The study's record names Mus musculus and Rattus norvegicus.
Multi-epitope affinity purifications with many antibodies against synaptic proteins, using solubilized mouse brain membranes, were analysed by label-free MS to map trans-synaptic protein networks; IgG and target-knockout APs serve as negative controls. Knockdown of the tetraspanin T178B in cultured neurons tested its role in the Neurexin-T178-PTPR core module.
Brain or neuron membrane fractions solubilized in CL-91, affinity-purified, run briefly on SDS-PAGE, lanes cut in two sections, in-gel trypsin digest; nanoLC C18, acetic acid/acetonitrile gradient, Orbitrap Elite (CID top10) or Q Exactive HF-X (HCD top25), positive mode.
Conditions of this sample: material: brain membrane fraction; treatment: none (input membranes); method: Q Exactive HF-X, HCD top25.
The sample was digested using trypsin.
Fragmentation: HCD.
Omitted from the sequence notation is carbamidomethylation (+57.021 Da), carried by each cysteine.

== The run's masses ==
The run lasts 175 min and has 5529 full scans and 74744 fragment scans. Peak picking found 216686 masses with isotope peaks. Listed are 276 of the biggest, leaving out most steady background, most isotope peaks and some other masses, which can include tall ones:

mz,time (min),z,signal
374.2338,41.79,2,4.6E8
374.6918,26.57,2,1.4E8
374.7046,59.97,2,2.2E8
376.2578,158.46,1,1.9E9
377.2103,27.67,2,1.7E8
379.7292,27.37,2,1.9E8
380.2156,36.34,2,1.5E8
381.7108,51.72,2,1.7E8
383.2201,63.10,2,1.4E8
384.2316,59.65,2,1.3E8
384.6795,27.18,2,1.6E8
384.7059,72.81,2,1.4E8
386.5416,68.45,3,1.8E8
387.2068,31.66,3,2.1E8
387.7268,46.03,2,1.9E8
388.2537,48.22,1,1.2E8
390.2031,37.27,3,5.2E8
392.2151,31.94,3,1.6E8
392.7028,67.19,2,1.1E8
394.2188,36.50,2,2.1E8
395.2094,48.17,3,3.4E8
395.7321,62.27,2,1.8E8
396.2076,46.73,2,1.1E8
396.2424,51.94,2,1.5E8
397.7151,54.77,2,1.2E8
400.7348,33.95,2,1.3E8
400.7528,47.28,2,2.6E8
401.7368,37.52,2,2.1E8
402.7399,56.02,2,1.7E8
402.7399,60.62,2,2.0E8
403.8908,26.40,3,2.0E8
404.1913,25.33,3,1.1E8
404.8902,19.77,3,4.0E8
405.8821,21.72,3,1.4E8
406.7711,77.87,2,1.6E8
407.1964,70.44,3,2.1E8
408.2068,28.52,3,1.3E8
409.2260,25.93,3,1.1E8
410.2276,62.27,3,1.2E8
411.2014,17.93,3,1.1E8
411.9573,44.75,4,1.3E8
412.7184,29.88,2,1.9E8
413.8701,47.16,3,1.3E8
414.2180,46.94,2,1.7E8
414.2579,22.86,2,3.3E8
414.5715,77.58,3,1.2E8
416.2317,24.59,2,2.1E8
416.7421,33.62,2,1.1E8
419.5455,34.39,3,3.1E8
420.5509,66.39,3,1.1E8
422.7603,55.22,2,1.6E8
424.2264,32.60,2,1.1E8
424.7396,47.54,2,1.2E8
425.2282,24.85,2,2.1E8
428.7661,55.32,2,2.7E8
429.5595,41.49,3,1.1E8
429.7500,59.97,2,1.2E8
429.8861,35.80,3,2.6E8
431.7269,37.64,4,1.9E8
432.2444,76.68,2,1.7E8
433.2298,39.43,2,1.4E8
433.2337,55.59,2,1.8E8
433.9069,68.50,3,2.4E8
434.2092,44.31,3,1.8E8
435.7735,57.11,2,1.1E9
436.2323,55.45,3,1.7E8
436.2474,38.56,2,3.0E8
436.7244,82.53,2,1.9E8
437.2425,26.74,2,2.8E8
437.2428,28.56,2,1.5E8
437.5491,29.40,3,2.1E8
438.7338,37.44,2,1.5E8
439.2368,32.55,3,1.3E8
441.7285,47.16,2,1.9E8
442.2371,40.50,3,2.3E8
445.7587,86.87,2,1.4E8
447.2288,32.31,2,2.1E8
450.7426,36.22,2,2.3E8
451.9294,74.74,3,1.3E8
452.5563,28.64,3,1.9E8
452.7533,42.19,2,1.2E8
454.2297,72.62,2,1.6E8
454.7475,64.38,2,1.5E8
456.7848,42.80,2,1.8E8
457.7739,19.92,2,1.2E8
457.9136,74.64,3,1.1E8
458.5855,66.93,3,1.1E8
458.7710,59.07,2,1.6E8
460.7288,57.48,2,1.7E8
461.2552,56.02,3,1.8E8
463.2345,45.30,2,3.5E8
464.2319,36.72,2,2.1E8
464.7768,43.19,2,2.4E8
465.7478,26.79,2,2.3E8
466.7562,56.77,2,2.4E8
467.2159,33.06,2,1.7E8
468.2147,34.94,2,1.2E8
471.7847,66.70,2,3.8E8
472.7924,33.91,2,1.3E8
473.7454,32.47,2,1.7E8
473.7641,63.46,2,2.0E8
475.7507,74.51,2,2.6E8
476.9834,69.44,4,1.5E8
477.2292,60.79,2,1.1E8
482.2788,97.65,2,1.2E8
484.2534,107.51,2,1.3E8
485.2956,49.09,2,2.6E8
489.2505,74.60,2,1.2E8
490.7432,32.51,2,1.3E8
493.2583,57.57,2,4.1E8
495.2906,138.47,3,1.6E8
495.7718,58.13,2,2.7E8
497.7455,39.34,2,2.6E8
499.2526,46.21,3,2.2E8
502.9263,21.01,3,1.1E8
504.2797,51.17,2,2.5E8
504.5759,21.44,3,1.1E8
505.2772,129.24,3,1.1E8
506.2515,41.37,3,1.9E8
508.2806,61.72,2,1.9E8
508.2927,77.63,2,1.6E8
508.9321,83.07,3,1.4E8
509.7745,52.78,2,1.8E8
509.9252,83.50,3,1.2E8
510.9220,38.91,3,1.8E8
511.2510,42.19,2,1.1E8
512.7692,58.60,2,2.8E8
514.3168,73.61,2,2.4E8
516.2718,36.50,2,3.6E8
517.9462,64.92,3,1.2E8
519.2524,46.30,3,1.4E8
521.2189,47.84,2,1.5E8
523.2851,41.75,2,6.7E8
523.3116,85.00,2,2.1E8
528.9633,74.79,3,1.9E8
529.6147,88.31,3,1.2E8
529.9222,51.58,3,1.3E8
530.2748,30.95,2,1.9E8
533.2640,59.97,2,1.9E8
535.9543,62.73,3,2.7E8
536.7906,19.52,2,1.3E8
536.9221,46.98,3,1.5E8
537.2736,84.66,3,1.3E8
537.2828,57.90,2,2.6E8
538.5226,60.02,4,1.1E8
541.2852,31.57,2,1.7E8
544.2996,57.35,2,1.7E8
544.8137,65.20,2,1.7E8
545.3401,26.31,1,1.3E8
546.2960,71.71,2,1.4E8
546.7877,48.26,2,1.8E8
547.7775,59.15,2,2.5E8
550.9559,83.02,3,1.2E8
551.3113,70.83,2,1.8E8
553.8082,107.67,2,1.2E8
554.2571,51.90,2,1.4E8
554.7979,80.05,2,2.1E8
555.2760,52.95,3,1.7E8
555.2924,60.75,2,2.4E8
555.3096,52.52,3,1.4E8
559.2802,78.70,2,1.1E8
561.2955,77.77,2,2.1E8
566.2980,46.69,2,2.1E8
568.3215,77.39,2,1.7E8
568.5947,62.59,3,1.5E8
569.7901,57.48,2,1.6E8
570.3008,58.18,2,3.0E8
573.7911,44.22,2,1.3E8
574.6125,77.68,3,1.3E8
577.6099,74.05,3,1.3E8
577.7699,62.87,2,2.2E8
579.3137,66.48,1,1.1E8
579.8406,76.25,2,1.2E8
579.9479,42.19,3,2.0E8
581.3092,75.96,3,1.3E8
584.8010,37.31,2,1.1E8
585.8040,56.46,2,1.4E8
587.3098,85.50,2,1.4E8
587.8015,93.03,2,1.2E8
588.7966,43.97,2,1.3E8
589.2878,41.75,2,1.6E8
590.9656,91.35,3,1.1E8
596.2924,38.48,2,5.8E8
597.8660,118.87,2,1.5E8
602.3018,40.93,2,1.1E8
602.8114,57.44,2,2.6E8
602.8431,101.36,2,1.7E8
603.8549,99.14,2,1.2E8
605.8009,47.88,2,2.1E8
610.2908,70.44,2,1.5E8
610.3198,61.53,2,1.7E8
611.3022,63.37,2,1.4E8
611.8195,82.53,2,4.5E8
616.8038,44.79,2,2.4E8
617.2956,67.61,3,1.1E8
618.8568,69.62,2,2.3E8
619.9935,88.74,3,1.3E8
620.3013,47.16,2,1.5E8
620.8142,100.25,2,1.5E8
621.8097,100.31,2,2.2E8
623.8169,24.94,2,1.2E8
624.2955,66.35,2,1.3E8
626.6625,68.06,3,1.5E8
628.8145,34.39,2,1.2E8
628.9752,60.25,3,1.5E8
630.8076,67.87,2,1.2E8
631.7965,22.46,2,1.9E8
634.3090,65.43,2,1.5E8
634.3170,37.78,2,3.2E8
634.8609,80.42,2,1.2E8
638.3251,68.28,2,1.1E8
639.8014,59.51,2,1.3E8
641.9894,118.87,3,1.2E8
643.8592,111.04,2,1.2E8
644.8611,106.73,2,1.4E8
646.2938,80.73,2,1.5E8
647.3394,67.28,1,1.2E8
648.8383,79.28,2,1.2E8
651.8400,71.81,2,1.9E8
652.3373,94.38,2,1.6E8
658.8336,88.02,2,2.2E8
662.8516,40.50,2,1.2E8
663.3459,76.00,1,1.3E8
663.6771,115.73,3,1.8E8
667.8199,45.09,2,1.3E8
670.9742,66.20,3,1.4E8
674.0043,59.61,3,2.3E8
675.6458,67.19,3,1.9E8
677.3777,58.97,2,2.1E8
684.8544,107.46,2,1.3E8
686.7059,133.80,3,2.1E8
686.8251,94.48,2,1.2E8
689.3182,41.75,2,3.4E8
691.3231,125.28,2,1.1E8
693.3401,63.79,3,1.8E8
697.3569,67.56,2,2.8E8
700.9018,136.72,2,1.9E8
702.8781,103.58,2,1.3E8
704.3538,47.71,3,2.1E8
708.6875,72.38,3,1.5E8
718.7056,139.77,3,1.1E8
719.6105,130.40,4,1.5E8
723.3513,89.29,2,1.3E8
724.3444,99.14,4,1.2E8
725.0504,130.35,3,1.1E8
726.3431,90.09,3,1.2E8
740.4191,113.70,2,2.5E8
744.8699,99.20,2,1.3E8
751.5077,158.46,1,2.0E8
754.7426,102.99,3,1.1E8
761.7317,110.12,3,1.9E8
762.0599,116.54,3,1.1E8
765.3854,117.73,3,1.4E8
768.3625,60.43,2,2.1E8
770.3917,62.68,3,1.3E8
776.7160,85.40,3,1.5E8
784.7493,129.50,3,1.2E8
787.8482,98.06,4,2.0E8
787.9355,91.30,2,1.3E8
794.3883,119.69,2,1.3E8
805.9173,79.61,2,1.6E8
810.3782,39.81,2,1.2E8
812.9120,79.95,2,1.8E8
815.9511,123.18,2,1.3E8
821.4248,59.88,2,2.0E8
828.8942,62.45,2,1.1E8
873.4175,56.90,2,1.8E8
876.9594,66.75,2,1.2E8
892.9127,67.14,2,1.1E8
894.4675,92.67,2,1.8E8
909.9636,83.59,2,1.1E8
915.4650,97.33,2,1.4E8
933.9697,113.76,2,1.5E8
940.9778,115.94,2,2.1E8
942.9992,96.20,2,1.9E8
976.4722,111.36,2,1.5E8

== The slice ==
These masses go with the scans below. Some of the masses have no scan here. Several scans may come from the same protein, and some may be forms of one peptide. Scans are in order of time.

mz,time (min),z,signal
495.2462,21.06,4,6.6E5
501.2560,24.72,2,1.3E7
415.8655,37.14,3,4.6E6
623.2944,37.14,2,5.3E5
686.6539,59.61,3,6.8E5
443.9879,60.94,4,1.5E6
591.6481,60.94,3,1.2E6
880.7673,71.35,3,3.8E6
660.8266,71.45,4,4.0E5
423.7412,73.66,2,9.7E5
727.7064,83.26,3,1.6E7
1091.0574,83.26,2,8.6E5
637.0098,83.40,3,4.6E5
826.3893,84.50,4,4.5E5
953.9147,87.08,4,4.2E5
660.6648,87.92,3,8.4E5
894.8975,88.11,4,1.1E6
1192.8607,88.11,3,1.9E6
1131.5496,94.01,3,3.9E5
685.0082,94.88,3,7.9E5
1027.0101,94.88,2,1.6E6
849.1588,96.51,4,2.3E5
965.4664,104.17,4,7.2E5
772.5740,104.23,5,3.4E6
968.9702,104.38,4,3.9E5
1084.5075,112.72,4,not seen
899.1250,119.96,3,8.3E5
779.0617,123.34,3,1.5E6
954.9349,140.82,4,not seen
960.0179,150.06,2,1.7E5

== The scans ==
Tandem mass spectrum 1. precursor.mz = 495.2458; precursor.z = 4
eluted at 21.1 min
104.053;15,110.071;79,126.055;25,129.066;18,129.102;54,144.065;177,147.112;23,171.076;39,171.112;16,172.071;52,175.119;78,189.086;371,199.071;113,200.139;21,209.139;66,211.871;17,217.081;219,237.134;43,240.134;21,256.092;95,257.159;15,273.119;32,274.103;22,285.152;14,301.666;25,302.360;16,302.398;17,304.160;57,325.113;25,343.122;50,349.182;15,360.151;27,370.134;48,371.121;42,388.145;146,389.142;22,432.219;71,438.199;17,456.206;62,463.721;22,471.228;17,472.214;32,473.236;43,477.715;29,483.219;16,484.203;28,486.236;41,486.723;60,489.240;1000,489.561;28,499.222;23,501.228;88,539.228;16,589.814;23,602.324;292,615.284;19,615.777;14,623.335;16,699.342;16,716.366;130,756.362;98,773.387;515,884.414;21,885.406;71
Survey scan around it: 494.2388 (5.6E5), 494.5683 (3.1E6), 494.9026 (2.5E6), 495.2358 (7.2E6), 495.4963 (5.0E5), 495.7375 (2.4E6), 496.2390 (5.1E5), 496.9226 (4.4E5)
Proposed peptide: unknown

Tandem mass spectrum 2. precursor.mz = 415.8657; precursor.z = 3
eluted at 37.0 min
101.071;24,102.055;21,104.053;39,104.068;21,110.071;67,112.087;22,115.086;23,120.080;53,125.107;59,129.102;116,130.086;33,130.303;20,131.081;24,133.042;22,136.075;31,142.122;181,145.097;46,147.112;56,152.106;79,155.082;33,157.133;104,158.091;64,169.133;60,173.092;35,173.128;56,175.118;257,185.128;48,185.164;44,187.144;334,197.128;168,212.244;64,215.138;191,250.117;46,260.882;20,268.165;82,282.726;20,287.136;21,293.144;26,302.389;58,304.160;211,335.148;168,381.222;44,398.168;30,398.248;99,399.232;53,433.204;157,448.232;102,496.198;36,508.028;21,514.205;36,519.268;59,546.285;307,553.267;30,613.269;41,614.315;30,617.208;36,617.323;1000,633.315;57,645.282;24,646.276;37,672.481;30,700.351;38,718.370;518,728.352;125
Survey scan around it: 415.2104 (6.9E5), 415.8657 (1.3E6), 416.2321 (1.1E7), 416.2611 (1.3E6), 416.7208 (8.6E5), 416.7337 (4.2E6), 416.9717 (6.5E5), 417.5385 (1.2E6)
Proposed peptide: MSHSAVNALCR, 99%
Protein: Disco-interacting protein 2 homolog B (Dip2b, Q3UH60)
Assignments:
  175.118 y_1
  335.148 y_2
  448.232 y_3
  110.071 immonium H
  158.091 y_1-NH3
  519.268 y_4
  633.315 y_5
  613.269 b_6
  104.053 immonium M
  514.205 b_5
  496.198 b_5-H2O
  112.087 immonium R-NH3
  133.042 immonium C(cam)

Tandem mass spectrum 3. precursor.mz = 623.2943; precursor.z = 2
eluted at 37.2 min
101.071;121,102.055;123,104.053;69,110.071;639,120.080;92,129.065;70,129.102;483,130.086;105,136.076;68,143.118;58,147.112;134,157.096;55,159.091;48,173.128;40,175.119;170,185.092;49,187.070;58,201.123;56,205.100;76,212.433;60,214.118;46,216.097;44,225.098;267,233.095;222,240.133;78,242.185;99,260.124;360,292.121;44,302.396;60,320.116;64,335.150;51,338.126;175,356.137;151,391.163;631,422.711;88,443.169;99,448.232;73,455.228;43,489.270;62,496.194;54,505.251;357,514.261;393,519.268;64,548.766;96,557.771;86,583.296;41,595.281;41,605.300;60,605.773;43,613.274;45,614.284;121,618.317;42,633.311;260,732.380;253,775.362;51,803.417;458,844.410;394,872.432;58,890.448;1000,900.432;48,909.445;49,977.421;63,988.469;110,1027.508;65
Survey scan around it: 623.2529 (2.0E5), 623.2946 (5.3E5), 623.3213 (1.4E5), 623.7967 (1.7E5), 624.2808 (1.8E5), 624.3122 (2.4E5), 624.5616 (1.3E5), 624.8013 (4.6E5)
Same neutral mass as scan 2, in a different charge state and at about the same time. The peaks in common include scan 2's b_6, y_1, y_2, y_3, y_4 and y_5.
Proposed peptide: MSHSAVNALCR, 99%
Protein: Disco-interacting protein 2 homolog B (Dip2b, Q3UH60)
Assignments:
  890.448 y_8
  110.071 immonium H
  391.163 b_8-NH3++
  803.417 y_7
  514.261 y_9++
  505.251 y_9-H2O++
  225.098 int SH
  633.311 y_5
  732.380 y_6
  338.126 b_3-H2O
  175.119 y_1
  356.137 b_3
  614.284 precursor-H2O++
  443.169 b_4
  548.766 y_10-H2O++
  557.771 y_10++
  448.232 y_3
  104.053 immonium M
  1027.508 y_9
  519.268 y_4
  872.432 y_8-H2O
  496.194 b_5-H2O
  335.150 y_2
  214.118 int VN
  613.274 b_6

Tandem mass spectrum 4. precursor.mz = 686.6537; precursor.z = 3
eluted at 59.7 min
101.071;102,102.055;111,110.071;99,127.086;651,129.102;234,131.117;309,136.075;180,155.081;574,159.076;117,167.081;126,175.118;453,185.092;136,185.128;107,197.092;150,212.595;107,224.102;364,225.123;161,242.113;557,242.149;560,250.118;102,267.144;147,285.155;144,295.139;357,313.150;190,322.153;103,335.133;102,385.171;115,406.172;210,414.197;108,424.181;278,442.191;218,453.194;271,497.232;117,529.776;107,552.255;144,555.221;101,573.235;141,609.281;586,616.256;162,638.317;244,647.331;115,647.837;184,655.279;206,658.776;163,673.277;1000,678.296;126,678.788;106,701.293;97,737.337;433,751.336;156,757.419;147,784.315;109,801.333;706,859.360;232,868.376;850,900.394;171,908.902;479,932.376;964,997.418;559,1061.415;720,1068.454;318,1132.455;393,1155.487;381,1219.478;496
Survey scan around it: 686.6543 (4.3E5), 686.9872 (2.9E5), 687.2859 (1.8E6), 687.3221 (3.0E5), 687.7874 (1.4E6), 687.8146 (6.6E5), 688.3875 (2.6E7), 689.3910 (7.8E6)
Proposed peptide: unknown
Several fragments fit a peptide of similar m/z: GPSAEMQGYMM(ox)R, charge 2, m/z 687.29; its peaks: b_2 155.081, y_1 175.118, b_3 242.113, b_4 313.150, y_2 322.153, b_5 442.191, y_3 453.194, b_6 573.235, y_4 616.256, y_5 673.277, b_7 701.293, y_6 801.333, y_7 932.376, y_8 1061.415, y_9 1132.455, y_10 1219.478

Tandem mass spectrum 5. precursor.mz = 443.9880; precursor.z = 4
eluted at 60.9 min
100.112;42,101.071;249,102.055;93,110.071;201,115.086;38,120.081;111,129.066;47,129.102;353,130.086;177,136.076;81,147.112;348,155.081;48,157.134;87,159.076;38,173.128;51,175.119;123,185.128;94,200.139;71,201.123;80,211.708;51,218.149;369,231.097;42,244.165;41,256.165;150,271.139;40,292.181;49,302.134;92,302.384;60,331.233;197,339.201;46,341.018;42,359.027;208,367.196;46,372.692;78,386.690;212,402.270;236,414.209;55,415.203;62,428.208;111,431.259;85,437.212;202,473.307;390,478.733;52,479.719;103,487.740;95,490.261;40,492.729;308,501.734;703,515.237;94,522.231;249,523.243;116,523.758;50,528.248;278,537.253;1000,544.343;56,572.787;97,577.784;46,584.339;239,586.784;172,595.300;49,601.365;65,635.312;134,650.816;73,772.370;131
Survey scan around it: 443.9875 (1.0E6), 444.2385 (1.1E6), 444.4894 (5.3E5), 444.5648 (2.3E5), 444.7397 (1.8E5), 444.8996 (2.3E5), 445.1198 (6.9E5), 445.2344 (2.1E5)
Proposed peptide: YRSDIHTEAVQAALAK, 99%
Protein: Disco-interacting protein 2 homolog B (Dip2b, Q3UH60)
Assignments:
  537.253 b_9++
  501.734 b_8++
  473.307 y_5
  218.149 y_2
  129.102 y_1-H2O
  147.112 y_1
  492.729 b_8-H2O++
  528.248 b_9-H2O++
  522.231 b_4
  101.071 immonium Q
  584.339 y_6-NH3
  402.270 y_4
  386.690 b_6++
  437.212 b_7++
  110.071 immonium H
  331.233 y_3
  130.086 y_1-NH3
  586.784 b_10++
  256.165 int AAL
  635.312 b_5
  772.370 b_6
  523.243 b_4 isotope
  428.208 b_7-H2O++
  185.128 int AL
  102.055 immonium E
  302.134 int TEA
  157.134 int AL-CO
  136.076 immonium Y
  201.123 y_2-NH3
  650.816 b_11++
  200.139 y_2-H2O
  601.365 y_6
  577.784 b_10-H2O++
  231.097 int TE
  271.139 int QAA

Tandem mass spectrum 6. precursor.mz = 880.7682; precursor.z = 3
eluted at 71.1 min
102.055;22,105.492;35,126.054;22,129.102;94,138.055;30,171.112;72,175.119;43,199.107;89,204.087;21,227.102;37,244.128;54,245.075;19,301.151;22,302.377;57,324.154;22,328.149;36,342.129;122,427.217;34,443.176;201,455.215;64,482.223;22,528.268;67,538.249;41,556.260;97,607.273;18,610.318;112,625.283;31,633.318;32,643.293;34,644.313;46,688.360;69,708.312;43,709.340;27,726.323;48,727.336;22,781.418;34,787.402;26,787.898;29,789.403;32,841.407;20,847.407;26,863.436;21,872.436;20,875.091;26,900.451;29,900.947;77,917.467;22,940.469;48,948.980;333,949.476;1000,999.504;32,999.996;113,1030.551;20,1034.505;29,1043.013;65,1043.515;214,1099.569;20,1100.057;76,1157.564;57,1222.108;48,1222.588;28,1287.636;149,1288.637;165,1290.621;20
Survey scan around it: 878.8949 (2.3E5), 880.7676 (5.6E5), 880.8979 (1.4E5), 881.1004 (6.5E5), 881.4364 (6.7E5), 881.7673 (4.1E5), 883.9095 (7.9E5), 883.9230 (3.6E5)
Proposed peptide: TPEDISTPPEGTKPCLQTPVTSER, 99%
Protein: Ankyrin-2 (Ank2, Q8C8R3)
Assignments:
  948.980 y_17++
  443.176 b_4
  1288.637 y_11 isotope
  1287.636 y_11
  342.129 int PED
  610.318 int PPEGTK
  556.260 b_5
  199.107 b_2
  171.112 a_2
  688.360 y_6
  528.268 a_5
  1043.013 y_19++
  455.215 int PEDI
  726.323 b_7-H2O
  940.469 y_17-NH3++
  644.313 y_11++
  175.119 y_1
  538.249 b_5-H2O
  328.149 b_3
  643.293 b_6
  789.403 y_7
  999.504 y_18++
  625.283 b_6-H2O
  900.451 y_16++
  787.898 y_14++ isotope
  1034.505 y_19-NH3++
  875.091 precursor-NH3+++
  787.402 y_14++
  324.154 int PPE
  727.336 b_7-H2O isotope
  482.223 int PPEGT
  917.467 y_8
  102.055 immonium E
  1030.551 y_9
  1099.569 y_20++

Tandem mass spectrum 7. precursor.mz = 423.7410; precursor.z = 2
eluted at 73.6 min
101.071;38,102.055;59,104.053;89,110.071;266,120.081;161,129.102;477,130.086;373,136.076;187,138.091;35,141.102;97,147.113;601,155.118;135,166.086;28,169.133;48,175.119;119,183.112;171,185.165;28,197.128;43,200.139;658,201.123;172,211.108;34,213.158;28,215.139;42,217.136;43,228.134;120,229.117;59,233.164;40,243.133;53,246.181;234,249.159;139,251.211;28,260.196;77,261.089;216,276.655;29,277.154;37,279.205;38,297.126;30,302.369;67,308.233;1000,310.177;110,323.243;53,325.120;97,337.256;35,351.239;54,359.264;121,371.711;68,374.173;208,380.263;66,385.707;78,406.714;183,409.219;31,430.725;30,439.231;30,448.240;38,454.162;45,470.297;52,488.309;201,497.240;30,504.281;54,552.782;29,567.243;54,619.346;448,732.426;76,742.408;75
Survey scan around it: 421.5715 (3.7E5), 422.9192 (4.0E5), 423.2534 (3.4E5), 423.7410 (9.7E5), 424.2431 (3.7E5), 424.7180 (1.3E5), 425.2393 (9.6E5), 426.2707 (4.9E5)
Proposed peptide: NLMEIVK, 95%
Protein: AP-3 complex subunit delta-1 (Ap3d1, O54774)
Assignments:
  200.139 a_2
  147.113 y_1
  129.102 y_1-H2O
  619.346 y_5
  130.086 y_1-NH3
  246.181 y_2
  374.173 int LME
  488.309 y_4
  359.264 y_3
  228.134 b_2
  310.177 y_5++
  104.053 immonium M
  732.426 y_6
  102.055 immonium E
  470.297 y_4-H2O
  211.108 b_2-NH3

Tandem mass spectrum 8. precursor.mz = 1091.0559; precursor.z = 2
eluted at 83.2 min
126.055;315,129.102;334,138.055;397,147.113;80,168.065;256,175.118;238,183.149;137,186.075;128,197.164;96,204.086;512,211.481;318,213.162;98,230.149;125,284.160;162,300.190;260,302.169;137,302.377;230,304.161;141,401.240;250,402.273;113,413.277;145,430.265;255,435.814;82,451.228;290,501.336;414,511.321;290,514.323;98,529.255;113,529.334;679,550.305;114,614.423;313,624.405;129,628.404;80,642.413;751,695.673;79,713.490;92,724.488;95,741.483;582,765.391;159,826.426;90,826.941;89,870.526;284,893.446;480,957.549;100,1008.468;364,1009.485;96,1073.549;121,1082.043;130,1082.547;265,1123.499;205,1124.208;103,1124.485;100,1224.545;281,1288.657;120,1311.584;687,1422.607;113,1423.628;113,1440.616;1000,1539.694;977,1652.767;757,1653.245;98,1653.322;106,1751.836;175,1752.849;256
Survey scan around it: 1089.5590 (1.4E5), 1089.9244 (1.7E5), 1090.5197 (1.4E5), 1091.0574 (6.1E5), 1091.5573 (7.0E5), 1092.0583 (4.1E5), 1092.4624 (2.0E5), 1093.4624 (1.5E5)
Proposed peptide: KTSLVIVESTDDQSQVFER, 99%
Protein: Ankyrin-2 (Ank2, Q8C8R3)
Assignments:
  1440.616 y_12
  1539.694 y_13
  1652.767 y_14
  642.413 b_6
  1311.584 y_11
  529.334 b_5
  741.483 b_7
  893.446 y_7
  501.336 a_5
  1008.468 y_8
  614.423 a_6
  511.321 b_5-H2O
  451.228 y_3
  870.526 b_8
  1224.545 y_10
  1082.547 precursor-NH3++
  300.190 int SLV
  1752.849 y_15 isotope
  430.265 b_4
  401.240 int TSLV
  175.118 y_1
  1123.499 y_9
  1751.836 y_15
  284.160 int TSL-H2O
  765.391 y_6
  413.277 int SLVI
  304.161 y_2
  302.169 int TSL
  1082.043 precursor-H2O++
  624.405 b_6-H2O
  230.149 b_2
  1288.657 b_12
  1422.607 y_12-H2O
  402.273 a_4
  1423.628 y_12-H2O isotope
  957.549 b_9
  1124.485 y_9 isotope
  213.162 int LV
  1009.485 y_8 isotope
  713.490 a_7

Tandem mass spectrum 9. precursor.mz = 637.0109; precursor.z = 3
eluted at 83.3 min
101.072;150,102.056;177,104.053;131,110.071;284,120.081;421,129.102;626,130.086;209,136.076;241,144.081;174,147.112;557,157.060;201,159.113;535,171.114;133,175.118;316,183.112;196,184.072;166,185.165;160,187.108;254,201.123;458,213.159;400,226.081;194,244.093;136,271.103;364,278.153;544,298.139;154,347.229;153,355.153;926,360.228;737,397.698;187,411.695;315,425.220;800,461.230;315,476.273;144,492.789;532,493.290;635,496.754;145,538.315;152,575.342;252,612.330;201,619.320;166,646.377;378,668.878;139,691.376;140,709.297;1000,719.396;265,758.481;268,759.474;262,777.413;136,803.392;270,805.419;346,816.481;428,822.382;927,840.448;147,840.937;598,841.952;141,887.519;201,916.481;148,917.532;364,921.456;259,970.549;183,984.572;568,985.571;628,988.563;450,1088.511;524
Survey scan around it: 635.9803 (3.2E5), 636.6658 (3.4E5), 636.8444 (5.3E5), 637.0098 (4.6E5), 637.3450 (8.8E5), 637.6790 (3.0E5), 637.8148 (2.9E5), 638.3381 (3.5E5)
Proposed peptide: RHNADDIVATGLAVESIK, 99%
Protein: Disco-interacting protein 2 homolog B (Dip2b, Q3UH60)
Assignments:
  709.297 b_6
  822.382 b_7
  355.153 b_6++
  129.102 y_1-H2O
  147.112 y_1
  988.563 y_10
  816.481 y_8
  646.377 y_6
  917.532 y_9
  411.695 b_7++
  461.230 b_8++
  110.071 immonium H
  921.456 b_8
  575.342 y_5
  130.086 y_1-NH3
  970.549 y_10-H2O
  102.056 immonium E
  347.229 y_3
  496.754 b_9++
  476.273 y_4

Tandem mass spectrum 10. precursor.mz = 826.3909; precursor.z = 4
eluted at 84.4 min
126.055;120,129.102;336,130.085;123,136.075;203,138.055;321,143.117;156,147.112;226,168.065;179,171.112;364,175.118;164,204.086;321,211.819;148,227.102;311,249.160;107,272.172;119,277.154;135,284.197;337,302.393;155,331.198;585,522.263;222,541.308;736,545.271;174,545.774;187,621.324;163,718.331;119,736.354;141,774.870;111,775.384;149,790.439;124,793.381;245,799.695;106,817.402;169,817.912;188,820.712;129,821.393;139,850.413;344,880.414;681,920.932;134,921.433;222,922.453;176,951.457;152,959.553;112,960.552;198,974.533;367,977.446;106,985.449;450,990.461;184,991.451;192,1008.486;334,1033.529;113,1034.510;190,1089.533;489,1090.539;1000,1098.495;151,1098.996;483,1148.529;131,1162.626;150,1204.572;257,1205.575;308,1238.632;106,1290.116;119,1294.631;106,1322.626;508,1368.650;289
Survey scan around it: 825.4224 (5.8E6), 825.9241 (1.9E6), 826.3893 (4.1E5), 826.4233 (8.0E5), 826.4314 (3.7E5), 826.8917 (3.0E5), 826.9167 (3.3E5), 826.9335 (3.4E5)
Proposed peptide: DNRDHLVPSTHYIYEEPEVQSGDVSYPR, 99%
Protein: Isoform 3 of NT-3 growth factor receptor (Ntrk3, Q6VNS1-3) (or a close relative)
Assignments:
  1090.539 y_10-NH3
  880.414 y_8
  1089.533 y_10-H2O
  985.449 b_16++
  850.413 b_7
  1008.486 y_9
  793.381 y_7
  522.263 y_4
  921.433 b_15++ isotope
  136.075 immonium Y
  991.451 y_9-NH3
  1034.510 b_9
  545.774 y_10-NH3++
  990.461 y_9-H2O
  545.271 y_10-H2O++
  175.118 y_1
  621.324 y_5
  1098.495 b_18++
  775.384 y_7-H2O
  736.354 y_6
  920.932 b_15++
  272.172 y_2
  718.331 b_12++
  774.870 b_13++

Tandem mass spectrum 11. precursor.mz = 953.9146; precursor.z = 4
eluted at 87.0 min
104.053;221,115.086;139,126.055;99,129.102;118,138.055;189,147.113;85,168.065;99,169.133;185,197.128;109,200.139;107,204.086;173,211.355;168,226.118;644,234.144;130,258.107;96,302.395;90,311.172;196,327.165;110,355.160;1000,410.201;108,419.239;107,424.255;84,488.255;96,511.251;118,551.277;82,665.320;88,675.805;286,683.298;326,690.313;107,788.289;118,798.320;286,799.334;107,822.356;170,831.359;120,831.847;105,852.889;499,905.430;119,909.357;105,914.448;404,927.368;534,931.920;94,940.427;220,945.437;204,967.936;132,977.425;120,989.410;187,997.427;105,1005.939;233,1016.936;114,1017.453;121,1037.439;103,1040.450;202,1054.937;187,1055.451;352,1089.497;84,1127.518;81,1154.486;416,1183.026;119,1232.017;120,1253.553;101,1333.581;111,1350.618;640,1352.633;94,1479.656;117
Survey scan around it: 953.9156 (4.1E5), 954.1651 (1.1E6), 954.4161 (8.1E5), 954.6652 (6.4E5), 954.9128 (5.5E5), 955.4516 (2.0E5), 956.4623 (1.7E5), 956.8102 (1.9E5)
Proposed peptide: RYVS(ph)SDGTEKEEVTMQGMPQEPVNIEDGDNYSK, 70%; RYVSS(ph)DGTEKEEVTMQGMPQEPVNIEDGDNYSK, 25%
Same sequence; the site is what is uncertain.
Protein: Ankyrin-2 (Ank2, Q8C8R3)
Assignments (top candidate):
  355.160 int PQE
  226.118 int PQ
  1350.618 y_12
  927.368 y_8
  852.889 y_15++
  1154.486 y_10
  1055.451 b_18++ isotope
  683.298 y_6
  675.805 y_12++
  798.320 y_7
  1005.939 b_18-H3PO4++
  104.053 immonium M
  940.427 b_17-H3PO4++
  1040.450 y_9
  311.172 int PVN
  1054.937 b_18++
  989.410 b_17++
  169.133 int PV-CO
  822.356 b_14-H2O++
  234.144 y_2
  831.359 b_14++
  1232.017 b_21++
  977.425 b_9-H3PO4
  1183.026 b_21-H3PO4++
  788.289 b_6
  129.102 y_1-H2O
  511.251 y_4
  1479.656 y_13
  1333.581 y_12-NH3
  197.128 int PV
  419.239 b_3
  799.334 y_7 isotope
  690.313 b_6-H3PO4
  909.357 y_8-H2O
  831.847 b_14++ isotope
  1253.553 y_11
  258.107 int QE
  488.255 b_4-H3PO4
  665.320 int PQEPVN
  147.113 y_1
  424.255 int PVNI
  551.277 int PQEPV

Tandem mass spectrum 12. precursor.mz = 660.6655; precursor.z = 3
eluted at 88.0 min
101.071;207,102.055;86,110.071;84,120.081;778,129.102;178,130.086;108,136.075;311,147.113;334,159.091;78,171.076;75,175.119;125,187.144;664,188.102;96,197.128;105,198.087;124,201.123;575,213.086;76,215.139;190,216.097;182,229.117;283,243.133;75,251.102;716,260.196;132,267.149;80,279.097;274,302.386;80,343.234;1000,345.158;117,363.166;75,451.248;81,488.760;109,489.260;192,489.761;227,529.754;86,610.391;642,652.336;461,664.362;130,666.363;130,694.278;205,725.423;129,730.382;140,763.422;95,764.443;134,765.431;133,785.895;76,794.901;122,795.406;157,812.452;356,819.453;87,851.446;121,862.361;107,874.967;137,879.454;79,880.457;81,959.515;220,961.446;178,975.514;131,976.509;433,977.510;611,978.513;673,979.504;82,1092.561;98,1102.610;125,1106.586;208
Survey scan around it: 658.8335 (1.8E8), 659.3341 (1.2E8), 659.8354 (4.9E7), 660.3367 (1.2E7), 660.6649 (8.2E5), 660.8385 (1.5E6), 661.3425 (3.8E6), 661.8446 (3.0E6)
Proposed peptide: DYIEEEVTDEKGNVVLK, 90%
Protein: Rab3 GTPase-activating protein catalytic subunit (Rab3gap1, Q80UJ7)
Assignments:
  251.102 a_2
  147.113 y_1
  136.075 immonium Y
  279.097 b_2
  129.102 y_1-H2O
  795.406 y_14++ isotope
  730.382 y_13++
  260.196 y_2
  1102.610 y_10
  794.901 y_14++
  851.446 y_15++
  130.086 y_1-NH3
  102.055 immonium E
  785.895 y_14-H2O++

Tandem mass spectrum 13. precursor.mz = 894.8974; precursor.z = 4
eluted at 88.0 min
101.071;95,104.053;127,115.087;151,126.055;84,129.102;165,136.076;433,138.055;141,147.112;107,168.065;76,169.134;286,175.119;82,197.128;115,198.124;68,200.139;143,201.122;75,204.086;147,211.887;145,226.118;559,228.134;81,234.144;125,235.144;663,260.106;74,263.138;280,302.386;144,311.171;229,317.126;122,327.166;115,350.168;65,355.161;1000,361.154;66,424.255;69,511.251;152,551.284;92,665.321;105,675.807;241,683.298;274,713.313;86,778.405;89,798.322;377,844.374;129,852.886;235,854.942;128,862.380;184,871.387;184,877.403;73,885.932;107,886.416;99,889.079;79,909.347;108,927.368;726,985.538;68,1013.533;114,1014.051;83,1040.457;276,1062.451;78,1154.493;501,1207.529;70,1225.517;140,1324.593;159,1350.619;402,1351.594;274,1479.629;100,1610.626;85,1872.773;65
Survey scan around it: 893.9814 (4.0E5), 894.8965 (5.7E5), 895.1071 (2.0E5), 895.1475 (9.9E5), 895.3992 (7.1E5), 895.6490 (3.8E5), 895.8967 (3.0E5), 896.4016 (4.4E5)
Proposed peptide: YVSSDGTEKEEVTMQGMPQEPVNIEDGDNYSK, 99%
Protein: Ankyrin-2 (Ank2, Q8C8R3)
Assignments:
  355.161 int PQE
  927.368 y_8
  235.144 a_2
  226.118 int PQ
  1154.493 y_10
  136.076 immonium Y
  1350.619 y_12
  798.322 y_7
  169.134 int PV-CO
  263.138 b_2
  1040.457 y_9
  683.298 y_6
  675.807 y_12++
  852.886 y_15++
  311.171 int PVN
  871.387 b_16++
  862.380 b_16-H2O++
  129.102 y_1-H2O
  1324.593 b_12
  511.251 y_4
  200.139 int NI-CO
  1225.517 b_11
  844.374 y_15-NH3++
  104.053 immonium M
  234.144 y_2
  317.126 int MQG
  197.128 int PV
  909.347 y_8-H2O
  147.112 y_1
  665.321 int PQEPVN
  101.071 immonium Q
  551.284 int PQEPV
  713.313 b_13++
  228.134 int NI
  201.122 int VT
  260.106 int MQ
  424.255 int PVNI
  198.124 int PQ-CO
  361.154 int TMQ
  350.168 b_3
  1872.773 b_17

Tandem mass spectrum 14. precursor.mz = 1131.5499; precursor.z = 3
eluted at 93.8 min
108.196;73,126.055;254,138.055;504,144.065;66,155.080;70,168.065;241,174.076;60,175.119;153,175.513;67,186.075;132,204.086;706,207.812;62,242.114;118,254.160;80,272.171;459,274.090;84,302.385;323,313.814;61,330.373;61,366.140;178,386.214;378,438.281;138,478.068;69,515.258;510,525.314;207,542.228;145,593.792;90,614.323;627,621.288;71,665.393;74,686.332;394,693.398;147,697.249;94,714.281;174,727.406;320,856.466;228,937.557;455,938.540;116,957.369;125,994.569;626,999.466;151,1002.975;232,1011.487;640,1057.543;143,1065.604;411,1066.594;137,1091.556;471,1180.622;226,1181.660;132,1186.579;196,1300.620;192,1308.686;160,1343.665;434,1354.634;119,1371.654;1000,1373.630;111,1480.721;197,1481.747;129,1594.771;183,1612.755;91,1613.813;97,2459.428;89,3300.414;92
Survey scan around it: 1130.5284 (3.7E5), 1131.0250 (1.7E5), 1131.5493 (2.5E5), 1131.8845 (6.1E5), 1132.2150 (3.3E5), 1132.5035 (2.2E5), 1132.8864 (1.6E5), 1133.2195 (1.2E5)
Proposed peptide: RPAISPAYSNENAPGSWNGDQDAGPLLVENPR, 99%
Protein: Neuroligin-3 (Nlgn3, Q8BYM5)
Assignments:
  1371.654 b_13
  1011.487 y_19++
  614.323 y_5
  994.569 y_9
  515.258 y_4
  272.171 y_2
  937.557 y_8
  1343.665 a_13
  1065.604 y_10
  686.332 b_13++
  386.214 y_3
  727.406 y_6
  1002.975 y_19-NH3++
  856.466 b_8
  1180.622 y_11
  525.314 b_5
  1480.721 y_14
  1186.579 b_11
  1300.620 b_12
  1594.771 y_15
  1308.686 y_12
  175.119 y_1
  693.398 b_7
  542.228 int PGSWN
  1057.543 b_10
  438.281 b_4
  1066.594 y_10 isotope
  1481.747 y_14 isotope
  1354.634 b_13-NH3
  242.114 int PGS
  1612.755 b_16
  593.792 b_11++
  254.160 b_2
  155.080 int PG

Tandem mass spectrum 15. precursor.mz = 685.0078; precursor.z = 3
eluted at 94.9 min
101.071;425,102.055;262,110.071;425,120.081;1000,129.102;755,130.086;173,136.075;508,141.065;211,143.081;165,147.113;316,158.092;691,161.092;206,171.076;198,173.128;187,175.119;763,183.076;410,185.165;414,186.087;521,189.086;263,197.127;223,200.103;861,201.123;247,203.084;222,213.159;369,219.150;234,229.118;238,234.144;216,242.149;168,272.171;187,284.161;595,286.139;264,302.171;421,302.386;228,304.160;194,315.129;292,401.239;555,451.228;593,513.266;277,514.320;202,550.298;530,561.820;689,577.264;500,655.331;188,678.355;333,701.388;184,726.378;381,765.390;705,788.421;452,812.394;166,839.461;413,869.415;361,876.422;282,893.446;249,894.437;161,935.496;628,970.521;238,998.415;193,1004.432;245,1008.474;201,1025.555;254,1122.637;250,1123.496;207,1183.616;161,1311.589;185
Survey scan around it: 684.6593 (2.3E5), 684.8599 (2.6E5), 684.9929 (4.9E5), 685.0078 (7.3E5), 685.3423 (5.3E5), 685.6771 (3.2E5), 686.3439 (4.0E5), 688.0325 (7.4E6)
Compared with scan 8, this peptide measures about 128.10 Da lighter. Shared peaks include that scan's y_1, y_2, y_3, y_6, y_7, y_8, y_9 and y_11. Shifted by that mass: that scan's b_4 to 302.171 (b_3 here), b_5 to 401.239 (b_4 here), b_6 to 514.320 (b_5 here).
Proposed peptide: TSLVIVESTDDQSQVFER, 99%
Protein: Ankyrin-2 (Ank2, Q8C8R3)
Assignments:
  120.081 immonium F
  175.119 y_1
  765.390 y_6
  158.092 y_1-NH3
  284.161 b_3-H2O
  451.228 y_3
  401.239 b_4
  550.298 y_4
  101.071 immonium Q
  302.171 b_3
  678.355 y_5
  876.422 y_15++
  189.086 b_2
  102.055 immonium E
  893.446 y_7
  1123.496 y_9
  161.092 a_2
  514.320 b_5
  1008.474 y_8
  171.076 b_2-H2O
  304.160 y_2
  1311.589 y_11
  894.437 y_7 isotope
Likely co-fragmented peptide: AQIQQFHSQIAAQTSASVLAEELHK, charge 4, m/z 684.61; its peaks: y_1 147.113, b_2 200.103, y_5 655.331, y_6 726.378, y_7 839.461, y_9 1025.555, y_11 1183.616

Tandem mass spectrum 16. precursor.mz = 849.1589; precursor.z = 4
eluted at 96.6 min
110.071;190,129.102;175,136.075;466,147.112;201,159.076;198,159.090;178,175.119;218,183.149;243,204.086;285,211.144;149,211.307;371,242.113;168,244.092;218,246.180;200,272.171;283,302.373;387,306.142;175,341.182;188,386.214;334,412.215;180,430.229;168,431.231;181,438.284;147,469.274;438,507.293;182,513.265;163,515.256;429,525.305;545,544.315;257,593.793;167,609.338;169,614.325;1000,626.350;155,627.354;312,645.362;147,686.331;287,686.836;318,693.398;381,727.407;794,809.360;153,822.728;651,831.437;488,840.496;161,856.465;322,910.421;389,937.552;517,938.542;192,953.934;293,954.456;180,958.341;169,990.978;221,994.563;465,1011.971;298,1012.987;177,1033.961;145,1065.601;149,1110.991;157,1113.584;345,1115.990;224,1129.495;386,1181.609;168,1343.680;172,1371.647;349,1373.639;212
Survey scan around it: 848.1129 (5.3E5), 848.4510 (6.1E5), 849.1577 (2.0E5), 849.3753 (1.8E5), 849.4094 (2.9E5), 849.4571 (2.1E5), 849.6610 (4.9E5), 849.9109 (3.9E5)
Proposed peptide: RPAISPAYSNENAPGSWN(deam)GDQDAGPLLVENPR, 35%
Protein: Neuroligin-3 (Nlgn3, Q8BYM5), if the peptide is right
Assignments:
  614.325 y_5
  727.407 y_6
  525.305 b_5
  937.552 y_8
  136.075 immonium Y
  994.563 y_9
  469.274 y_8++
  515.256 y_4
  693.398 b_7
  1371.647 b_13
  386.214 y_3
  856.465 b_8
  686.836 b_13++ isotope
  1011.971 y_19++
  686.331 b_13++
  272.171 y_2
  183.149 int PL-CO
  175.119 y_1
  244.092 int NE
  938.542 y_8 isotope
  507.293 b_5-H2O
  954.456 y_18-H2O++
  159.090 immonium W
  1343.680 a_13
  242.113 int PGS
  593.793 b_11++
  840.496 y_7
  211.144 int PL
  1065.601 y_10
  438.284 b_4

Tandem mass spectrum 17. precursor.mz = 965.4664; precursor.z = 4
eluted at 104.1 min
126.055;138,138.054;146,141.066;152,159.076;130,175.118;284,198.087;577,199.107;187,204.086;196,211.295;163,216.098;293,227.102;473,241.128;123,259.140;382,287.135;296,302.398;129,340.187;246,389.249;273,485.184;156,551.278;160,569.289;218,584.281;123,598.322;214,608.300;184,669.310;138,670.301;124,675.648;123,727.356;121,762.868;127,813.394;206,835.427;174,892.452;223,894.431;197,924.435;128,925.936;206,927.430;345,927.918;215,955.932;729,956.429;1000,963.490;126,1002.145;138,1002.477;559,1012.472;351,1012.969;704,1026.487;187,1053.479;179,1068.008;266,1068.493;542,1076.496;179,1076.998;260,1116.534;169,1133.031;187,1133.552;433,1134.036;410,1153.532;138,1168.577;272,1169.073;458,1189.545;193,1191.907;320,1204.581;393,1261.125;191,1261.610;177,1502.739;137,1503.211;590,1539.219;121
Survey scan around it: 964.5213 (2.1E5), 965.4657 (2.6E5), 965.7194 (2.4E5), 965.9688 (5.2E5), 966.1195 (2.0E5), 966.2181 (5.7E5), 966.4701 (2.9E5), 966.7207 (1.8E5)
Proposed peptide: GTGAPELGTAPEEELAALQLGPTHHECEAGPPHDTLR, 90%
Protein: Neuroligin-3 (Nlgn3, Q8BYM5)
Assignments:
  956.429 y_17++ isotope
  955.932 y_17++
  1012.969 y_18++ isotope
  198.087 b_3-H2O
  1068.493 y_19-NH3++ isotope
  1169.073 y_21++ isotope
  259.140 a_4
  1012.472 y_18++
  927.430 y_16++
  287.135 b_4
  216.098 b_3
  175.118 y_1
  389.249 y_3
  1168.577 y_21++
  1068.008 y_19-NH3++
  1076.998 y_19++ isotope
  340.187 int PEL
  892.452 y_8
  569.289 int PELGTA
  927.918 y_16++ isotope
  925.936 y_35++++
  1133.031 y_20++
  608.300 b_7-H2O
  1076.496 y_19++
  835.427 y_7
  485.184 int PEEE
  141.066 b_2-H2O
  669.310 int PEEELA
  1002.145 y_27+++
  1502.739 y_27++
  159.076 b_2
  963.490 y_9

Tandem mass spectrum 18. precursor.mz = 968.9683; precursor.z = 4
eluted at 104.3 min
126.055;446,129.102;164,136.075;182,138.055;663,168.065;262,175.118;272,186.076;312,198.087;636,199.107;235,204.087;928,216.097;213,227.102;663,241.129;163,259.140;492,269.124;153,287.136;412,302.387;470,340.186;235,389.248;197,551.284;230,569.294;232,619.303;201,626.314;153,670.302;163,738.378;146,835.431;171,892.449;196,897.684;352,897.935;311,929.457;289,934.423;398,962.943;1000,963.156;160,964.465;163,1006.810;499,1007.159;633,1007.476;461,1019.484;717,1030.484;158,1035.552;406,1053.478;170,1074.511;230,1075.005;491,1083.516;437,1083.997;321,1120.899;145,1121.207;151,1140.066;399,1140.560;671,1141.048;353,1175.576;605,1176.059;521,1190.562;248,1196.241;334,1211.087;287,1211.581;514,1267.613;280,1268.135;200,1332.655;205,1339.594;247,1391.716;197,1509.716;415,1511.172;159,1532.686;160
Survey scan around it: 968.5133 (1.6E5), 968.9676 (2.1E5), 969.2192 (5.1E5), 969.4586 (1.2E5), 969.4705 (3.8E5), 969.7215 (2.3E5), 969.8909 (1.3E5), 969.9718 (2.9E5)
Proposed peptide: GTGAPELGTAPEEELAALQLGPTHHE(me)CEAGPPHDTLR, 50%; GTGAPELGTAPEEELAALQLGPTHHECE(me)AGPPHDTLR, 40%
Same sequence; the site is what is uncertain.
Protein: Neuroligin-3 (Nlgn3, Q8BYM5)
Assignments (top candidate):
  962.943 y_17++
  1019.484 y_18++
  1140.560 y_20++ isotope
  227.102 int PE
  198.087 b_3-H2O
  1007.159 y_27+++ isotope
  1175.576 y_21++
  1176.059 y_21++ isotope
  1211.581 y_22++ isotope
  1006.810 y_27+++
  259.140 a_4
  1075.005 y_19-NH3++
  1083.516 y_19++
  1509.716 y_27++
  287.136 b_4
  1140.066 y_20++
  934.423 y_16++
  1141.048 y_20++ 2nd isotope
  1196.241 y_33+++
  929.457 y_35++++
  1211.087 y_22++
  1267.613 y_23++
  175.118 y_1
  1339.594 b_14
  340.186 int PEL
  199.107 int PT
  569.294 int PELGTA
  1074.511 y_10-H2O
  216.097 b_3
  1268.135 y_23++ isotope
  389.248 y_3
  892.449 y_8
  835.431 y_7
  964.465 precursor-H2O++++
  1532.686 y_13
  1511.172 b_30-NH3++
  1030.484 y_28+++
  626.314 b_7
  269.124 b_4-H2O
  738.378 y_6
  1120.899 y_31+++

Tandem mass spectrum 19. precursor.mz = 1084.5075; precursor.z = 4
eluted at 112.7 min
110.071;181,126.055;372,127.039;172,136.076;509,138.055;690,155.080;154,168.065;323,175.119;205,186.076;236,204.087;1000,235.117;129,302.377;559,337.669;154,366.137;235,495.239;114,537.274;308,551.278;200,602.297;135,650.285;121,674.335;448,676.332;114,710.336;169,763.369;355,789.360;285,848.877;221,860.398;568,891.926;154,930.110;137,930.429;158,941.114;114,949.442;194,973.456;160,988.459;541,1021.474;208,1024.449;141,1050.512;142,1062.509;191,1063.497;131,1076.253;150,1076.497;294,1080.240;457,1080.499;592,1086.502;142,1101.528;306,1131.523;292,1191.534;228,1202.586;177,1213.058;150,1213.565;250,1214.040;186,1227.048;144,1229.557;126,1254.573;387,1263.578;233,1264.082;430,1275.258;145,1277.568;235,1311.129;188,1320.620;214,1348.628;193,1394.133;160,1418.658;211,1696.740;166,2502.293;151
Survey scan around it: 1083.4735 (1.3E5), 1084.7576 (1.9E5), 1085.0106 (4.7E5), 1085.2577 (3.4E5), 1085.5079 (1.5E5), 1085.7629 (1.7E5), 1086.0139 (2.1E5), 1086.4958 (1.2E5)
Proposed peptide: GPVGDSHLGEIWVNSPHTASGYYTIYDSETLQADHFNTR, 99%
Protein: Disco-interacting protein 2 homolog B (Dip2b, Q3UH60)
Assignments:
  1080.499 precursor-NH3++++ isotope
  860.398 y_7
  988.459 y_8
  136.076 immonium Y
  1080.240 precursor-NH3++++
  674.335 y_5
  1264.082 b_24++ isotope
  1254.573 b_24-H2O++
  763.369 b_8
  537.274 y_4
  1101.528 y_9
  1131.523 b_22++
  789.360 y_6
  1213.565 b_23++ isotope
  1263.578 b_24++
  1191.534 y_31+++
  848.877 y_14++
  1418.658 y_12
  1021.474 b_20++
  175.119 y_1
  551.278 y_9++
  949.442 b_10
  1062.509 b_11
  1311.129 b_25-H2O++
  110.071 immonium H
  1202.586 y_10
  1696.740 y_14
  1394.133 y_24++
  891.926 b_17++
  337.669 y_5++
  155.080 b_2
  1213.058 b_23++
  1063.497 b_11 isotope
  235.117 int PH
  650.285 b_7

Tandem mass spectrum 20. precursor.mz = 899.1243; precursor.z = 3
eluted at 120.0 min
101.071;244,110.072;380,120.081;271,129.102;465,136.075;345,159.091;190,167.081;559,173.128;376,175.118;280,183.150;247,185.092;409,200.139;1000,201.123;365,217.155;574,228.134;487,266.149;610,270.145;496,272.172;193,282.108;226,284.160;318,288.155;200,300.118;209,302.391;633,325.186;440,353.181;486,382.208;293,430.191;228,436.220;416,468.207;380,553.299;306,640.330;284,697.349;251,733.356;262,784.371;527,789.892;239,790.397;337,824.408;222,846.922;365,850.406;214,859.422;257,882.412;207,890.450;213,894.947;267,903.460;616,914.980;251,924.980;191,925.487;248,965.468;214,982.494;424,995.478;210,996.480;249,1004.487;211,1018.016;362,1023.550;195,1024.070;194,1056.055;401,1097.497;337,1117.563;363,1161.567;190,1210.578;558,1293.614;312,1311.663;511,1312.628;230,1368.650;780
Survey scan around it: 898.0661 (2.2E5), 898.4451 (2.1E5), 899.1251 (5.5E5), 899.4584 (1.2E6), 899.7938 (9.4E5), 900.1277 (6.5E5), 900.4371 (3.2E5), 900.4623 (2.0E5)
Proposed peptide: NLQQYHPTDITGPLNLSDPSVSTVV, 99%
Protein: Isoform 2 of Glutamate receptor ionotropic, NMDA 1 (Grin1, P35438-2) (or a close relative)
Assignments:
  200.139 a_2
  1368.650 b_12
  903.460 b_16++
  266.149 int PSV-H2O
  217.155 y_2
  167.081 int PS-H2O
  1210.578 b_10
  784.371 b_6
  270.145 int VST-H2O
  228.134 b_2
  325.186 int PLN
  185.092 int PS
  110.072 immonium H
  173.128 int LS-CO
  846.922 b_15++
  201.123 int LS
  1117.563 y_11
  136.075 immonium Y
  1097.497 b_9
  790.397 b_14++ isotope
  284.160 int PSV
  1293.614 b_11-H2O
  382.208 int GPLN
  640.330 int PLNLSD
  894.947 b_16-NH3++
  733.356 b_13++
  101.071 immonium Q
  789.892 b_14++
  430.191 int NLSD
  282.108 int SDP-H2O
  890.450 y_9
  1004.487 b_18++
  995.478 b_18-H2O++
  300.118 int SDP
  288.155 int VST
  1161.567 y_22-H2O++

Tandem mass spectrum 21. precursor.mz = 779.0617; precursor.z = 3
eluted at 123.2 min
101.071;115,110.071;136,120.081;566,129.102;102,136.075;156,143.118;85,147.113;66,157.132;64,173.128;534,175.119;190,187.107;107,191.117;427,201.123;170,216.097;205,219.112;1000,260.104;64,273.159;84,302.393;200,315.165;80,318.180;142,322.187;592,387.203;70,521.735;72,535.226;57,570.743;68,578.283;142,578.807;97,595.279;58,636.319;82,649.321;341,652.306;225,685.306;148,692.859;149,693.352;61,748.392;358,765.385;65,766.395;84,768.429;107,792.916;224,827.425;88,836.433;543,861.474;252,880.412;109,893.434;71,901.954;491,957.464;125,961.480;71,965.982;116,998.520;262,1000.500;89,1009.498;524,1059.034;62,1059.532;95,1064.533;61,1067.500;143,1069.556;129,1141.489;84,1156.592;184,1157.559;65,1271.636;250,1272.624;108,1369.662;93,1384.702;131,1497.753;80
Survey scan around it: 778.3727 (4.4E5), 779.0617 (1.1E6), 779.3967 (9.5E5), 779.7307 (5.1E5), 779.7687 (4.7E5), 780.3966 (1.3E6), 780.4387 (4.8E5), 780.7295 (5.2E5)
Proposed peptide: FAVSQMSSLLDSAHLVASSTQR, 99%
Protein: AP-3 complex subunit delta-1 (Ap3d1, O54774)
Assignments:
  219.112 b_2
  322.187 int AHL
  120.081 immonium F
  836.433 y_16++
  173.128 int SL-CO
  1009.498 y_19++
  901.954 y_17++
  191.117 a_2
  748.392 y_7
  649.321 y_6
  998.520 y_9
  861.474 y_8
  1271.636 y_12
  792.916 y_15++
  216.097 int SQ
  175.119 y_1
  1156.592 y_11
  201.123 int SL
  692.859 y_13++
  318.180 b_3
  578.283 y_5
  110.071 immonium H
  1384.702 y_13
  1069.556 y_10
  957.464 b_19-H2O++
  965.982 y_18++
  101.071 immonium Q
  1272.624 y_12 isotope
  187.107 int VS
  578.807 y_11++
  1059.532 y_20++ isotope
  1000.500 y_19-H2O++
  827.425 y_16-H2O++
  636.319 y_12++
  315.165 int VSQ
  893.434 y_17-NH3++
  387.203 b_4-H2O
  260.104 int QM
  1059.034 y_20++
  693.352 y_13++ isotope
  1064.533 b_10

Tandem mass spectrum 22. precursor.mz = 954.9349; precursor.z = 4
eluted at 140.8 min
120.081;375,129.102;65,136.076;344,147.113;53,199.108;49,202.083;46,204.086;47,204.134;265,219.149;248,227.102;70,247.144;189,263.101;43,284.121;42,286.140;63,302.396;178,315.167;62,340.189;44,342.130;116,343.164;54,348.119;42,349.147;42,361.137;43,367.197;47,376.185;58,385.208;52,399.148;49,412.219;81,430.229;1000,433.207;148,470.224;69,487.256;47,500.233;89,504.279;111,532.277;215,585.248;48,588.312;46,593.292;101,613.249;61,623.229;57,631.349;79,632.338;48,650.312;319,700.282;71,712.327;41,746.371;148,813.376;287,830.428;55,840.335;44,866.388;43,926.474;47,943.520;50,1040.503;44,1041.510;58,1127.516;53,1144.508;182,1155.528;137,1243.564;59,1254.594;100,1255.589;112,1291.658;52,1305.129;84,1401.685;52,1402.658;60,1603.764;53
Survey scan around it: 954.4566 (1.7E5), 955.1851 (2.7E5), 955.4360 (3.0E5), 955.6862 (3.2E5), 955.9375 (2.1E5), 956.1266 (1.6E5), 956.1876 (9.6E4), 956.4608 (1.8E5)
Proposed peptide: FVEGVVDPEDGVSGTDFDYSVSNFVDNLYGYPEGK, 99%
Protein: Neuroligin-3 (Nlgn3, Q8BYM5)
Assignments:
  430.229 y_4
  120.081 immonium F
  136.076 immonium Y
  650.312 y_6
  813.376 y_7
  204.134 y_2
  219.149 a_2
  532.277 b_5
  247.144 b_2
  1144.508 b_11
  433.207 b_4
  746.371 b_7
  1155.528 y_10
  342.130 int DPE
  1255.589 y_11 isotope
  504.279 a_5
  593.292 y_5
  1254.594 y_11
  412.219 y_4-H2O
  631.349 b_6
  227.102 int PE
  129.102 y_1-H2O
  286.140 int VEG
  315.167 y_3-H2O
  1243.564 b_12
  376.185 b_3
  343.164 int DNL
  147.113 y_1
  1401.685 y_12
  385.208 int VEGV
  399.148 int PEDG
  199.108 int PE-CO
  585.248 int PEDGVS
  926.474 y_8
  202.083 int SN
  1040.503 y_9
  361.137 int SGTD
  263.101 int DF
  349.147 int SNF
  284.121 int PEG

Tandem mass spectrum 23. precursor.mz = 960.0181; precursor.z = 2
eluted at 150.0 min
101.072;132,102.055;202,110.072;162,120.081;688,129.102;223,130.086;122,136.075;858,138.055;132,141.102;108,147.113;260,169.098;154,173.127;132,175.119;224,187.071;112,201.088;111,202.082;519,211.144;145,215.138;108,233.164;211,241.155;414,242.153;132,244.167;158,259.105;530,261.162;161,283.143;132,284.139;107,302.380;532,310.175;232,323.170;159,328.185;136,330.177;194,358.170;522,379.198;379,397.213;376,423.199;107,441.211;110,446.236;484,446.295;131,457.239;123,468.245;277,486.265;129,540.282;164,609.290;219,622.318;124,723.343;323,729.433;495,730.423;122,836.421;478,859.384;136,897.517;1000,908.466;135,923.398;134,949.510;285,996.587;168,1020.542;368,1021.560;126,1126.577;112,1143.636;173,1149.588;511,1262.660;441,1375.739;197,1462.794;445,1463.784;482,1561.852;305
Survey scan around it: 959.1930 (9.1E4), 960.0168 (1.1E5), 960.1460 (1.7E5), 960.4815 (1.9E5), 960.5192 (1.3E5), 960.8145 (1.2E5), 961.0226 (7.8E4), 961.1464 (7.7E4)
Proposed peptide: NSGVVSLIEALLNYPSSR, 99%
Protein: G-protein coupled receptor-associated sorting protein 1 (Gprasp1, Q5U4C1)
Assignments:
  136.075 immonium Y
  259.105 b_3
  358.170 b_4
  202.082 b_2
  1149.588 y_10
  446.236 y_4
  1463.784 y_13 isotope
  836.421 y_7
  1462.794 y_13
  1262.660 y_11
  1020.542 y_9
  723.343 y_6
  1561.852 y_14
  949.510 y_8
  175.119 y_1
  609.290 y_5
  102.055 immonium E
  1375.739 y_12
  330.177 a_4
  1021.560 y_9 isotope
  457.239 b_5
  201.088 int EA

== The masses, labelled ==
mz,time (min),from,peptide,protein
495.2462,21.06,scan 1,unknown,-
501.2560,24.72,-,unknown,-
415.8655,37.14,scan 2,MSHSAVNALCR,Dip2b
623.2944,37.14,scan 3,MSHSAVNALCR,Dip2b
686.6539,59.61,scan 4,unknown,-
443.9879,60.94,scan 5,YRSDIHTEAVQAALAK,Dip2b
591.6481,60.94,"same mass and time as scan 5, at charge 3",YRSDIHTEAVQAALAK,Dip2b
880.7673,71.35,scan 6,TPEDISTPPEGTKPCLQTPVTSER,Ank2
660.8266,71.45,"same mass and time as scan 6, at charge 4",TPEDISTPPEGTKPCLQTPVTSER,Ank2
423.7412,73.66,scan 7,NLMEIVK,Ap3d1
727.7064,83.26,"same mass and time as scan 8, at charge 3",KTSLVIVESTDDQSQVFER,Ank2
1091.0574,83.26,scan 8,KTSLVIVESTDDQSQVFER,Ank2
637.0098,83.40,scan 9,RHNADDIVATGLAVESIK,Dip2b
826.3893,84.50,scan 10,DNRDHLVPSTHYIYEEPEVQSGDVSYPR,Ntrk3 (or a close relative)
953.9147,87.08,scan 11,RYVS(ph)SDGTEKEEVTMQGMPQEPVNIEDGDNYSK (site uncertain),Ank2
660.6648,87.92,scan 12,DYIEEEVTDEKGNVVLK,Rab3gap1
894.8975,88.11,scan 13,YVSSDGTEKEEVTMQGMPQEPVNIEDGDNYSK,Ank2
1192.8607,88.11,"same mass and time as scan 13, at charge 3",YVSSDGTEKEEVTMQGMPQEPVNIEDGDNYSK,Ank2
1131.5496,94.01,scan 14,RPAISPAYSNENAPGSWNGDQDAGPLLVENPR,Nlgn3
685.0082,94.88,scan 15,TSLVIVESTDDQSQVFER,Ank2
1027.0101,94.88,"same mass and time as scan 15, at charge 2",TSLVIVESTDDQSQVFER,Ank2
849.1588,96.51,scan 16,RPAISPAYSNENAPGSWN(deam)GDQDAGPLLVENPR (only a guess),"Nlgn3, if the peptide is right"
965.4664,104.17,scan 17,GTGAPELGTAPEEELAALQLGPTHHECEAGPPHDTLR,Nlgn3
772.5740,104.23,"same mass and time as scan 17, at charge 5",GTGAPELGTAPEEELAALQLGPTHHECEAGPPHDTLR,Nlgn3
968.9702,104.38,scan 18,GTGAPELGTAPEEELAALQLGPTHHE(me)CEAGPPHDTLR (site uncertain),Nlgn3
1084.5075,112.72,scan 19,GPVGDSHLGEIWVNSPHTASGYYTIYDSETLQADHFNTR,Dip2b
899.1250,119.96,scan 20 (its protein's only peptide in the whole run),NLQQYHPTDITGPLNLSDPSVSTVV,Grin1 (or a close relative) (rests on one peptide)
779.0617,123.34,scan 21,FAVSQMSSLLDSAHLVASSTQR,Ap3d1
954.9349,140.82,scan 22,FVEGVVDPEDGVSGTDFDYSVSNFVDNLYGYPEGK,Nlgn3
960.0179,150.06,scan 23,NSGVVSLIEALLNYPSSR,Gprasp1

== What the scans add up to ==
- Scans 2, 3, 5, 9 and 19: 4 peptides of Disco-interacting protein 2 homolog B (Dip2b, Q3UH60). These scans cover residues 97-112, 820-837, 1169-1179 and 1381-1419 of its 1574 residues.
- Scans 6, 8, 11, 13 and 15: 5 peptides of Ankyrin-2 (Ank2, Q8C8R3). These scans cover residues 3739-3762, 3784-3802 and 3847-3879 of its 3898 residues.
- Scans 7 and 21: 2 peptides of AP-3 complex subunit delta-1 (Ap3d1, O54774). These scans cover residues 372-378 and 454-475 of its 1199 residues.
- Scans 14, 17, 18 and 22: 3 peptides of Neuroligin-3 (Nlgn3, Q8BYM5). These scans cover residues 390-424, 648-679 and 726-762 of its 825 residues. Scan 16 may belong here too.